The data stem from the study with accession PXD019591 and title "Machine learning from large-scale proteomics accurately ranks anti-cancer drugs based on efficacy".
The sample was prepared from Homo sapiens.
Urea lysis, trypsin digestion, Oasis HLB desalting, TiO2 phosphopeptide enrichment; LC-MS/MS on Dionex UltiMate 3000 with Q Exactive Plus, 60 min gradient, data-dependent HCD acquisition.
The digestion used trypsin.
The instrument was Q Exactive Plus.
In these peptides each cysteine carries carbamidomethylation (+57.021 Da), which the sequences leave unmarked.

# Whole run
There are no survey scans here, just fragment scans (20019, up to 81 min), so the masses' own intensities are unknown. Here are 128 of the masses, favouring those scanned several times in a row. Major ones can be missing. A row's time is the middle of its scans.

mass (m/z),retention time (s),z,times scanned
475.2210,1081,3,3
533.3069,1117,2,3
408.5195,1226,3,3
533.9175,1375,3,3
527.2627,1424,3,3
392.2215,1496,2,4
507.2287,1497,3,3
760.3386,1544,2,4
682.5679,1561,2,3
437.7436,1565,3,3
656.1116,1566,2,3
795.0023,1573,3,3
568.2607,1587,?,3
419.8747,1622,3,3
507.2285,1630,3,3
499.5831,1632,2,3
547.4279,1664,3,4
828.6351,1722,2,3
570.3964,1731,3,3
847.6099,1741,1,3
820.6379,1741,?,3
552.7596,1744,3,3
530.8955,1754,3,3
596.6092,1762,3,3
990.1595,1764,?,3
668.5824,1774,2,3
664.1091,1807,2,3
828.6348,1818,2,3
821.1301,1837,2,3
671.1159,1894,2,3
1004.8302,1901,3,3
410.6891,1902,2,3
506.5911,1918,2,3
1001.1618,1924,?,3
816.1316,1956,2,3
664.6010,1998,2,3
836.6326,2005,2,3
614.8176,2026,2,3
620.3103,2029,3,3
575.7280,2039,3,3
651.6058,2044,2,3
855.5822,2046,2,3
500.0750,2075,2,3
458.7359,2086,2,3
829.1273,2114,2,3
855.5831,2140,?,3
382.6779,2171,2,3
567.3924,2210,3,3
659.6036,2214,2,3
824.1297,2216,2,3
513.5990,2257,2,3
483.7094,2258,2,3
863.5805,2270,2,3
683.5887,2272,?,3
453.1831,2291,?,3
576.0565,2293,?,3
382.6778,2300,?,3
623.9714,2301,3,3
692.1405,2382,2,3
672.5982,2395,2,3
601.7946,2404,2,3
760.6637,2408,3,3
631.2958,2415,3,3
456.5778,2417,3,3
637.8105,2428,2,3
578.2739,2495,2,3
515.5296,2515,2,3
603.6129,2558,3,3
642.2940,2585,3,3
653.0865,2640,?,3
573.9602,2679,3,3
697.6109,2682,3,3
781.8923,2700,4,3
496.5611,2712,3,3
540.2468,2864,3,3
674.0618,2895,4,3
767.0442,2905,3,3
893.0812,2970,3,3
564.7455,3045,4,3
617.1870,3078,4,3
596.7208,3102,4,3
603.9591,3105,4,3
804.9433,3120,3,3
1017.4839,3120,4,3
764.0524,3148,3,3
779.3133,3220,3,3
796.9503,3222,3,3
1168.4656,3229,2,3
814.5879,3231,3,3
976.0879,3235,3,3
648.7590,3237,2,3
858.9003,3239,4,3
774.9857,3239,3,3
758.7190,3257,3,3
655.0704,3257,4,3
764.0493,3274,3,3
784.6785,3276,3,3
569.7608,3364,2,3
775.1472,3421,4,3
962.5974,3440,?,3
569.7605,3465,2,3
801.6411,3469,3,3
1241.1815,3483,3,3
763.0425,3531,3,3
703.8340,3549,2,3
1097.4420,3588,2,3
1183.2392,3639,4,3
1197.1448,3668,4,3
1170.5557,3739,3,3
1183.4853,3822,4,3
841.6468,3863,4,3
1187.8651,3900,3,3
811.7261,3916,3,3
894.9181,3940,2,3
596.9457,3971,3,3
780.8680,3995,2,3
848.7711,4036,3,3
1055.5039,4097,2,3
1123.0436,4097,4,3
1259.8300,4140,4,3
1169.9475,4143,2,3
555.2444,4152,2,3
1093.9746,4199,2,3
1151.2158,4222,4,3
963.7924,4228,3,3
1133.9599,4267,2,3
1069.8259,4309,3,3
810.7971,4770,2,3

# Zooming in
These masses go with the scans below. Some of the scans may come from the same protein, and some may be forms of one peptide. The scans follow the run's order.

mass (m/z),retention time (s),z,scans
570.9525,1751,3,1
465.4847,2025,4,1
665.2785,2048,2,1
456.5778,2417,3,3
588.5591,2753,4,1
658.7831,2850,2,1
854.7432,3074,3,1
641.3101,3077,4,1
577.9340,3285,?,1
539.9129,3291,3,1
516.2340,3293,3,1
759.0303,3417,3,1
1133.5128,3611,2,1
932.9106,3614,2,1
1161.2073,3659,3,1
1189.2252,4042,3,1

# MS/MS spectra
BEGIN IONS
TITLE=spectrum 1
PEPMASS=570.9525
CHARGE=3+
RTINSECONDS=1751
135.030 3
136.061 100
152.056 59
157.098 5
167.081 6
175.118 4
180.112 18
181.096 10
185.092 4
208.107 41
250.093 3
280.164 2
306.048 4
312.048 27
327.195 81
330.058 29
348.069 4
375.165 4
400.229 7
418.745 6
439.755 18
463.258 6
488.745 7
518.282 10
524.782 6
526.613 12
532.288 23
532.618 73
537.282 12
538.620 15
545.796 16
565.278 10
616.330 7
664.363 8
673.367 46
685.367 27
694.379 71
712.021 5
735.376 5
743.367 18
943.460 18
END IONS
First choice: QPPSLPDRS[+79.9663]PRPQR (90%)
Protein: Isoform 2 of Synaptopodin (SYNPO, Q8N3V7-2) (or a close relative)
Annotation: y1 (175.12); b2-18 (208.11); y5^2+ (327.20); y3 (400.23); y7-98^2+ (439.76); y7^2+ (488.75); y9-98^2+ (545.80); precursor-17^3+ (565.28); y12-98^2+ (694.38); y12^2+ (743.37)

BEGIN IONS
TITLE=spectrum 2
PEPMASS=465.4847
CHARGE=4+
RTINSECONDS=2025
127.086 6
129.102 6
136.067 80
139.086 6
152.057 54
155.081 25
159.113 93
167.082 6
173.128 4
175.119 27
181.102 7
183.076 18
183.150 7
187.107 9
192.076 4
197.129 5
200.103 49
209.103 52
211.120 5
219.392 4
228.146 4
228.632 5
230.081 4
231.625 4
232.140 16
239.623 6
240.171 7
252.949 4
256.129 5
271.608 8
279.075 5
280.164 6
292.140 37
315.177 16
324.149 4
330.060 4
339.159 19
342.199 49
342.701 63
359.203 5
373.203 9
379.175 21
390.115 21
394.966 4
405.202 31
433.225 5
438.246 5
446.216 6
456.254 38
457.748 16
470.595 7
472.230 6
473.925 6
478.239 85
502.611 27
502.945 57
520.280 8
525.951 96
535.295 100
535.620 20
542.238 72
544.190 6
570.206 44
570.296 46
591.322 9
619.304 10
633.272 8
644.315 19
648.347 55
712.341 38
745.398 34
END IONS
First choice: SVS[+79.9663]PLRPETEARPPSR (90%); else S[+79.9663]VSPLRPETEARPPSR (10%)
The peaks do not settle the modification site.
Protein: Isoform 2 of Synaptopodin (SYNPO, Q8N3V7-2)
Annotation under the best match: a2 (159.11); y1 (175.12); b2 (187.11); y4^2+ (228.63); b3-98 (256.13); y6^2+ (342.20); y3 (359.20); y4-18 (438.25); y4 (456.25); y13^3+ (502.61); y10^2+ (570.30); y11^2+ (648.35)

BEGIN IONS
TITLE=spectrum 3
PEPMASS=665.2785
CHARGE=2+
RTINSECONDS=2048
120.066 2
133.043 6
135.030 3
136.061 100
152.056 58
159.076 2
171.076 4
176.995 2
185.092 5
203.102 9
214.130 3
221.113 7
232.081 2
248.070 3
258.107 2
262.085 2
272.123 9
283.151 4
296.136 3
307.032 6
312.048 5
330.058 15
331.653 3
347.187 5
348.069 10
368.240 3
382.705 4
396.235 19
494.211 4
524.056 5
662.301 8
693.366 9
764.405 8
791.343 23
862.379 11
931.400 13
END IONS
First choice: RGS[+79.9663]LPAEASCTT (99%)
Protein: Isoform 2 of Synaptopodin (SYNPO, Q8N3V7-2)
Annotation: y1 (120.07); immonium C(cam) (133.04); y2-18 (203.10); b2 (214.13); y2 (221.11); int. AEA (272.12); b3-98 (283.15); b6^2+ (331.65); b7-98^2+ (347.19); b8-98^2+ (382.71); b4-98 (396.24); b4 (494.21); b6 (662.30); b7-98 (693.37); b8-98 (764.41); b7 (791.34); b8 (862.38); b9-18 (931.40)

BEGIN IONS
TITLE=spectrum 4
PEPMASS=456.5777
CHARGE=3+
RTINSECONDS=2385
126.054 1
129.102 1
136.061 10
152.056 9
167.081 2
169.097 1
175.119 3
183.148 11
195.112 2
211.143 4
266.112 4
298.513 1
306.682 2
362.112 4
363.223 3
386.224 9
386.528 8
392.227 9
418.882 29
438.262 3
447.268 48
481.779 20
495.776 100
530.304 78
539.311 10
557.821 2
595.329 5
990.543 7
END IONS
First choice: LPPS[+79.9663]PALPRPSR (99%)
Protein: Isoform 2 of Synaptopodin (SYNPO, Q8N3V7-2) (or a close relative)
Annotation: int. PA (169.10); y1 (175.12); a2 (183.15); int. PP (195.11); b2 (211.14); y5^2+ (306.68); int. PPS[+79.9663] (362.11); y6^2+ (363.22); y10^3+ (386.53); y11^3+ (418.88); y8-18^2+ (438.26); y8^2+ (447.27); y9-98^2+ (481.78); y10-98^2+ (530.30); y5-17 (595.33)

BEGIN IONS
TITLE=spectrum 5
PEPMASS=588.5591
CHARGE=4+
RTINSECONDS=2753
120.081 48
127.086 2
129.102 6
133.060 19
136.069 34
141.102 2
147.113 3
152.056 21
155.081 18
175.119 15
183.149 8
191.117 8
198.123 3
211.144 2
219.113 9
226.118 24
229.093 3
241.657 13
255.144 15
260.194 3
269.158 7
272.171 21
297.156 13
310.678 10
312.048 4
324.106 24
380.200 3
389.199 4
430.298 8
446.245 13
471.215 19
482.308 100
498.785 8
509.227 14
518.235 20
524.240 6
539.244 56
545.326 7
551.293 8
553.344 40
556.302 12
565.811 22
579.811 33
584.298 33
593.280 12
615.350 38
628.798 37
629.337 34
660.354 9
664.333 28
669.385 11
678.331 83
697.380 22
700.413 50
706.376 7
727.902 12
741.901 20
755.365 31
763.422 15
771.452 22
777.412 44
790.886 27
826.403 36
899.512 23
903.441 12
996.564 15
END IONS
First choice: RS[+79.9663]PQPARPGSAAVPGAAFAPIPR (95%)
Protein: Isoform 2 of Synaptopodin (SYNPO, Q8N3V7-2)
Annotation: immonium F (120.08); int. PG-28 (127.09); int. PG (155.08); y1 (175.12); int. PI-28 (183.15); int. AF-28 (191.12); int. PQ-28 (198.12); int. PI (211.14); int. AF (219.11); int. PQ (226.12); y4^2+ (241.66); y2-17 (255.14); y2 (272.17); int. QPA (297.16); b2 (324.11); y4 (482.31); y10^2+ (498.79); y5 (553.34); b12-98^2+ (579.81); precursor-17^4+ (584.30); b11^2+ (593.28); b12^2+ (628.80); b13^2+ (678.33); y6 (700.41); b15-98^2+ (706.38); b16-98^2+ (741.90); b15^2+ (755.37); y7 (771.45); b17-98^2+ (777.41); b16^2+ (790.89); b17^2+ (826.40); y9 (899.51); y10 (996.56)

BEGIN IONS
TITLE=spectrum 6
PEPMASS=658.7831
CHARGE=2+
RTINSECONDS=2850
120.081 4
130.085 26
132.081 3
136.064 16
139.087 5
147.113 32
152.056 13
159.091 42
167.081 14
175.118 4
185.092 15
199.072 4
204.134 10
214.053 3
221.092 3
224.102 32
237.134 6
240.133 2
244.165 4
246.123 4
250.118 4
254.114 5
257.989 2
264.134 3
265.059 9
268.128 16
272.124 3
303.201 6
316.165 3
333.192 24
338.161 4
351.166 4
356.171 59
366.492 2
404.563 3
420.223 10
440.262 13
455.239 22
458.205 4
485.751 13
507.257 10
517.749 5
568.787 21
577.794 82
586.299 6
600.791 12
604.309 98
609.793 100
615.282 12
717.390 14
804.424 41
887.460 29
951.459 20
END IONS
First choice: S[+79.9663]PTM[+15.9949]SLPSSWK (85%); else SPT[+79.9663]M[+15.9949]SLPSSWK (10%)
The peaks do not settle the modification site.
Protein: Isoform 2 of Synaptopodin (SYNPO, Q8N3V7-2) (or a close relative)
Annotation under the best match: y1-17 (130.09); y1 (147.11); immonium W (159.09); b2-98 (167.08); int. PS (185.09); int. PSS-18 (254.11); b2 (265.06); b3-98 (268.13); int. PSS (272.12); y2-17 (316.17); y2 (333.19); y3 (420.22); int. PSSW (458.21); y4 (507.26); y9-18^2+ (517.75); y5-18 (586.30); y5 (604.31); precursor-98^2+ (609.79); b6-98 (615.28); y6 (717.39); y7 (804.42); y8-64 (887.46); y8 (951.46)

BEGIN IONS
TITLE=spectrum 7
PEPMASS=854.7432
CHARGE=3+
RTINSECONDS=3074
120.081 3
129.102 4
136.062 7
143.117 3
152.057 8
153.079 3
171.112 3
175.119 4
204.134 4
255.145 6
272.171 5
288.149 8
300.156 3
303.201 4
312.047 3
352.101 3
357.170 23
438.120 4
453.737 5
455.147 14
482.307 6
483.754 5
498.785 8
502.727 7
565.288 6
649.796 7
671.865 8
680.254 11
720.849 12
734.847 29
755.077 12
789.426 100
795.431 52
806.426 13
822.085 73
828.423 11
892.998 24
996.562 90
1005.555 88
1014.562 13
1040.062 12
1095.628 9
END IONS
Against scan 5, this peptide measures about 211.00 Da heavier. Shared peaks include that scan's y1, y2, y4, y10 and y10^2+.
First choice: MRS[+79.9663]PQPARPGS[+79.9663]AAVPGAAFAPIPR (90%)
Protein: Isoform 2 of Synaptopodin (SYNPO, Q8N3V7-2)
Annotation: immonium F (120.08); int. AV-28 (143.12); int. AV (171.11); y1 (175.12); y2-17 (255.15); y2 (272.17); b2 (288.15); b3-98 (357.17); b3-17 (438.12); b8-98^2+ (453.74); b3 (455.15); y4 (482.31); y10^2+ (498.79); b8^2+ (502.73); b12-98^2+ (649.80); b5 (680.25); b14-98^2+ (734.85); precursor-98^3+ (822.09); y19-98^2+ (893.00); y10 (996.56); y21-98^2+ (1005.56); y11 (1095.63)

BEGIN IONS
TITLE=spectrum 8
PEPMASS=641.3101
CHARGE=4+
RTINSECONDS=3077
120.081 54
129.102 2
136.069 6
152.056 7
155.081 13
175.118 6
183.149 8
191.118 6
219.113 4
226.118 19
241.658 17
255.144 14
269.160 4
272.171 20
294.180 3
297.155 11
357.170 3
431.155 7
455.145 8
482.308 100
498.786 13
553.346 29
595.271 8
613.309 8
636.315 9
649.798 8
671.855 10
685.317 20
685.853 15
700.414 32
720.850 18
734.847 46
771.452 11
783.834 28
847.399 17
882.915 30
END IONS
The same neutral mass as scan 7, at another charge and at about the same time. Recurring here: scan 7's b3, y1, y2, y4 and y10^2+.
First choice: MRS[+79.9663]PQPARPGS[+79.9663]AAVPGAAFAPIPR (90%)
Protein: Isoform 2 of Synaptopodin (SYNPO, Q8N3V7-2)
Annotation: immonium F (120.08); int. PG (155.08); y1 (175.12); int. AF-28 (191.12); int. AF (219.11); int. PQ (226.12); y4^2+ (241.66); y2-17 (255.14); y2 (272.17); int. QPA (297.16); b3-98 (357.17); b3 (455.15); y4 (482.31); y10^2+ (498.79); y5 (553.35); b12-98^2+ (649.80); b13-98^2+ (685.32); y6 (700.41); b14-98^2+ (734.85); y7 (771.45); b14^2+ (783.83); b17-98^2+ (847.40); b18-98^2+ (882.92)

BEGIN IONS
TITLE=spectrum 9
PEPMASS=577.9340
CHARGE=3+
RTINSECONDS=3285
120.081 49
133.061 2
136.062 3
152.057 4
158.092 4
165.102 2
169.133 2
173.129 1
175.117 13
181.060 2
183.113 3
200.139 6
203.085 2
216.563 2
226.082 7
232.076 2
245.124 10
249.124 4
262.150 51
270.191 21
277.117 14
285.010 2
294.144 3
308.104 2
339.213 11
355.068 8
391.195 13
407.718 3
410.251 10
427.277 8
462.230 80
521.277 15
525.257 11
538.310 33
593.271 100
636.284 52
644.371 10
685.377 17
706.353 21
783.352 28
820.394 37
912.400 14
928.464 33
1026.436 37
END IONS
First choice: RLS[+79.9663]AQFENLMAESR (99%)
Protein: Syncoilin (SYNC, Q9H7C4)
Annotation: immonium F (120.08); y1-17 (158.09); y1 (175.12); int. MA (203.09); y2-17 (245.12); int. FE-28 (249.12); y2 (262.15); b2 (270.19); int. FE (277.12); b3-98 (339.21); y3 (391.20); b4-98 (410.25); y4 (462.23); b9-98^2+ (521.28); b5-98 (538.31); y5 (593.27); b5 (636.28); b6-98 (685.38); y6 (706.35); b6 (783.35); y7 (820.39); b7 (912.40); b8-98 (928.46); b8 (1026.44)

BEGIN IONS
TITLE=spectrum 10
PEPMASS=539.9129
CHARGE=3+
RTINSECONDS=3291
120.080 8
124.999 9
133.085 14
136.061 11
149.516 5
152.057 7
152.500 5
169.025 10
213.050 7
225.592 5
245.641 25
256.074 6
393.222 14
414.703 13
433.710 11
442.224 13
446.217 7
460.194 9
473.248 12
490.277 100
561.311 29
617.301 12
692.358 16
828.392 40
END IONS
First choice: AS[+79.9663]APHGPLDMAPFAR (90%)
Protein: Sesquipedalian-1 (PHETA1, Q8N4B1)
Annotation: immonium F (120.08); y4^2+ (245.64); y3 (393.22); b9-98^2+ (414.70); b5-98 (446.22); y4-17 (473.25); y4 (490.28); y5 (561.31); int. PHGPLD (617.30); y6 (692.36); b9-98 (828.39)

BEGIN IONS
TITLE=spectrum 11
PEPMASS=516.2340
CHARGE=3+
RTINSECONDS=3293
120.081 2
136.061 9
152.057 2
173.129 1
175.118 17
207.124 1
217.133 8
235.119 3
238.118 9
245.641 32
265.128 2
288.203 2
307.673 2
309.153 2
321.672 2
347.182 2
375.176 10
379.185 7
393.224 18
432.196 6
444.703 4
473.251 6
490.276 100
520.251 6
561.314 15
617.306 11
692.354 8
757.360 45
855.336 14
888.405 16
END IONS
Against scan 10, this peptide measures about 71.04 Da lighter. The peaks in common include that scan's y3, y4, y4^2+, y5 and y6.
First choice: S[+79.9663]APHGPLDMAPFAR (99%)
Protein: Sesquipedalian-1 (PHETA1, Q8N4B1)
Annotation: immonium F (120.08); y1 (175.12); int. PH-28 (207.12); int. PH (235.12); b3-98 (238.12); y4^2+ (245.64); b6-98^2+ (265.13); b7-98^2+ (321.67); b4-98 (375.18); b8-98^2+ (379.19); y3 (393.22); b5-98 (432.20); b9-98^2+ (444.70); y4-17 (473.25); y4 (490.28); y5 (561.31); int. PHGPLD (617.31); y6 (692.35); b8-98 (757.36); b8 (855.34); b9-98 (888.41)

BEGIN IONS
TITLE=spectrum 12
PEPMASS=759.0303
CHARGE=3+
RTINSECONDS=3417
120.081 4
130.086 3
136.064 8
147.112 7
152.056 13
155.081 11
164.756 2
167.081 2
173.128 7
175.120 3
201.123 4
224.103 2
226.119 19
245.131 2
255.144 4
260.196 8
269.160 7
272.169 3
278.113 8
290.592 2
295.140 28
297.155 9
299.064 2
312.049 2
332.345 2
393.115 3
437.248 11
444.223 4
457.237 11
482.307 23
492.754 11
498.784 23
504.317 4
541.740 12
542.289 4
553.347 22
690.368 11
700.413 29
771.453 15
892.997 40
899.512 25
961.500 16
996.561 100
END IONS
Compared with scan 5, this peptide measures about 76.14 Da lighter. Shared peaks include scan 5's y2, y4, y5, y6, y7, y9, y10 and y10^2+.
First choice: S[+79.9663]PQPARPGS[+79.9663]AAVPGAAFAPIPR (99%)
Protein: Isoform 2 of Synaptopodin (SYNPO, Q8N3V7-2)
Annotation: immonium F (120.08); int. PG (155.08); b2-98 (167.08); y1 (175.12); int. PQ (226.12); y2-17 (255.14); y2 (272.17); b3-98 (295.14); int. QPA (297.16); b3 (393.12); int. PGAAF (444.22); y4 (482.31); y10^2+ (498.78); b11-98^2+ (541.74); y5 (553.35); y6 (700.41); y7 (771.45); y19-98^2+ (893.00); y9 (899.51); y10 (996.56)

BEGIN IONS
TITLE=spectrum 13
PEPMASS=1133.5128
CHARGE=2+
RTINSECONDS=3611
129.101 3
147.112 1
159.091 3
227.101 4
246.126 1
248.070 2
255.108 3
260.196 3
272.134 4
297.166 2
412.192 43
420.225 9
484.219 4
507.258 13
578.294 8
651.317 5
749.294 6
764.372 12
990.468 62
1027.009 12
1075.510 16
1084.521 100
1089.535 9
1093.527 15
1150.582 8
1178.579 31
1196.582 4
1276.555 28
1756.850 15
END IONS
First choice: DRAS[+79.9663]PAAAEEVVPEWASCLK (99%)
Protein: Isoform 2 of Synaptopodin (SYNPO, Q8N3V7-2) (or a close relative)
Annotation: y1-18 (129.10); y1 (147.11); immonium W (159.09); int. PE (227.10); int. SC (248.07); b2-17 (255.11); y2 (260.20); b2 (272.13); b4-98 (412.19); y3 (420.23); int. PEWA (484.22); y4 (507.26); y5 (578.29); b7-98 (651.32); b7 (749.29); y6 (764.37); y8 (990.47); y19-98^2+ (1027.01); precursor-98^2+ (1084.52); y9 (1089.54); b12-98 (1178.58); b12 (1276.56); y16 (1756.85)

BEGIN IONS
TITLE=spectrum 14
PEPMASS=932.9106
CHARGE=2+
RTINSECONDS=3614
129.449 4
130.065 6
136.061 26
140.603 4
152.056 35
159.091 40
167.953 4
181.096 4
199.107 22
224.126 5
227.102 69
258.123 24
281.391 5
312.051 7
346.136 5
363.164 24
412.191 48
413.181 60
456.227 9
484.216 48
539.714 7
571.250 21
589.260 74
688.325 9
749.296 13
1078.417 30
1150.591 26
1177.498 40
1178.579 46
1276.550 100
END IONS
Relative to scan 13, this peptide measures about 401.20 Da lighter. The peaks in common include scan 13's b7 and b12. Shifted by that mass: that scan's y6 to 363.16 (y3 here), y8 to 589.26 (y5 here), y9 to 688.33 (y6 here).
First choice: DRAS[+79.9663]PAAAEEVVPEWAS (90%)
Protein: Isoform 2 of Synaptopodin (SYNPO, Q8N3V7-2) (or a close relative)
Annotation: immonium W (159.09); int. PE-28 (199.11); int. PE (227.10); int. WA (258.12); y3 (363.16); b4-98 (412.19); int. PEW (413.18); int. PEWA (484.22); b10^2+ (539.71); y5-18 (571.25); y5 (589.26); y6 (688.33); b7 (749.30); b10 (1078.42); b11 (1177.50); b12-98 (1178.58); b12 (1276.55)

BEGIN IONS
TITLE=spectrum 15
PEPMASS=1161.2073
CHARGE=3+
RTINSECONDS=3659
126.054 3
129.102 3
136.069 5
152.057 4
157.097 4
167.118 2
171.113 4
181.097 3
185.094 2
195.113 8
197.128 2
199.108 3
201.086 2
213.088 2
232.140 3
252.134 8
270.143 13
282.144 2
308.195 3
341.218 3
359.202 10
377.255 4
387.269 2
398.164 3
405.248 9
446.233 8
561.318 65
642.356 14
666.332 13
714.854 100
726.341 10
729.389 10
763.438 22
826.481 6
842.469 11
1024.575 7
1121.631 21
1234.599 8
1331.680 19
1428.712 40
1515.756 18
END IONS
First choice: SSPGLYTS[+79.9663]PGQDSLQPTAVSPPYGGDISPVSPSR (25%); else SS[+79.9663]PGLYTSPGQDSLQPTAVSPPYGGDISPVSPSR (20%); else S[+79.9663]SPGLYTSPGQDSLQPTAVSPPYGGDISPVSPSR (15%); else SSPGLY[+79.9663]TSPGQDSLQPTAVSPPYGGDISPVSPSR (15%)
The peaks do not settle the modification site.
Protein: Isoform 2 of Synaptopodin (SYNPO, Q8N3V7-2) (or a close relative), if the peptide is right
Annotation under the best match: int. SP-28 (157.10); int. PP-28 (167.12); int. GL (171.11); int. PT-18 (181.10); int. SP (185.09); int. PP (195.11); int. PV (197.13); int. PT (199.11); int. PTA-18 (252.13); int. PTA (270.14); int. SPP (282.14); y3 (359.20); int. PGQD (398.16); y4 (446.23); y6 (642.36); y13^2+ (666.33); y14^2+ (714.85); y7 (729.39); y8 (842.47); y12 (1234.60); y13 (1331.68); y14 (1428.71); y15 (1515.76)

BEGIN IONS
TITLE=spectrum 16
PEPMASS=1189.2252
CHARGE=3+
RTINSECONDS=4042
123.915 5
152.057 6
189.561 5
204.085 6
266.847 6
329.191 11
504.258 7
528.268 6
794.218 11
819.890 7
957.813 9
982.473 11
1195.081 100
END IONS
First choice: ESLPTS[+79.9663]PPWTPGASRPPSSLDGWVSPGPWEPGR selected as M+1 (40%); else ESLPTSPPWT[+79.9663]PGASRPPSSLDGWVSPGPWEPGR selected as M+1 (15%)
The peaks do not settle the modification site.
Protein: Isoform 2 of Synaptopodin (SYNPO, Q8N3V7-2), if the peptide is right
Annotation under the best match: y3 (329.19); b5 (528.27); y9 (982.47); y23^2+ (1195.08)

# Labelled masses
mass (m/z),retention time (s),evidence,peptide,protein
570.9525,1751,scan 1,QPPSLPDRS[+79.9663]PRPQR,SYNPO (or a close relative)
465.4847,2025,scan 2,SVS[+79.9663]PLRPETEARPPSR (site uncertain),SYNPO
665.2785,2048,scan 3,RGS[+79.9663]LPAEASCTT,SYNPO
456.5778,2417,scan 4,LPPS[+79.9663]PALPRPSR,SYNPO (or a close relative)
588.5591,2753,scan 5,RS[+79.9663]PQPARPGSAAVPGAAFAPIPR,SYNPO
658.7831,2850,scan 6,S[+79.9663]PTM[+15.9949]SLPSSWK (site uncertain),SYNPO (or a close relative)
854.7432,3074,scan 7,MRS[+79.9663]PQPARPGS[+79.9663]AAVPGAAFAPIPR,SYNPO
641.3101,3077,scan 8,MRS[+79.9663]PQPARPGS[+79.9663]AAVPGAAFAPIPR,SYNPO
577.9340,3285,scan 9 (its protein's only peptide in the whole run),RLS[+79.9663]AQFENLMAESR,SYNC (rests on one peptide)
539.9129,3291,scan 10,AS[+79.9663]APHGPLDMAPFAR,PHETA1
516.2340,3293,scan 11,S[+79.9663]APHGPLDMAPFAR,PHETA1
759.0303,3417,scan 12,S[+79.9663]PQPARPGS[+79.9663]AAVPGAAFAPIPR,SYNPO
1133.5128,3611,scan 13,DRAS[+79.9663]PAAAEEVVPEWASCLK,SYNPO (or a close relative)
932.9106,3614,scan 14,DRAS[+79.9663]PAAAEEVVPEWAS,SYNPO (or a close relative)
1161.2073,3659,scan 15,SSPGLYTS[+79.9663]PGQDSLQPTAVSPPYGGDISPVSPSR (only a guess),"SYNPO (or a close relative), if the peptide is right"
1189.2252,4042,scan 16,ESLPTS[+79.9663]PPWTPGASRPPSSLDGWVSPGPWEPGR selected as M+1 (only a guess),"SYNPO, if the peptide is right"

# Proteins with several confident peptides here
- Scans 1, 2, 3, 4, 5, 6, 7, 8, 12, 13 and 14: 10 peptides of Isoform 2 of Synaptopodin (SYNPO, Q8N3V7-2). These scans cover residues 273-286, 438-457, 510-520, 607-618, 736-751, 802-825 and 892-903 of its 903 residues. 5 of the peptides could also come from a close relative. Scans 15 and 16 may belong here too.
- Scans 10 and 11: 2 peptides of Sesquipedalian-1 (PHETA1, Q8N4B1). These scans cover residues 212-226 of its 249 residues.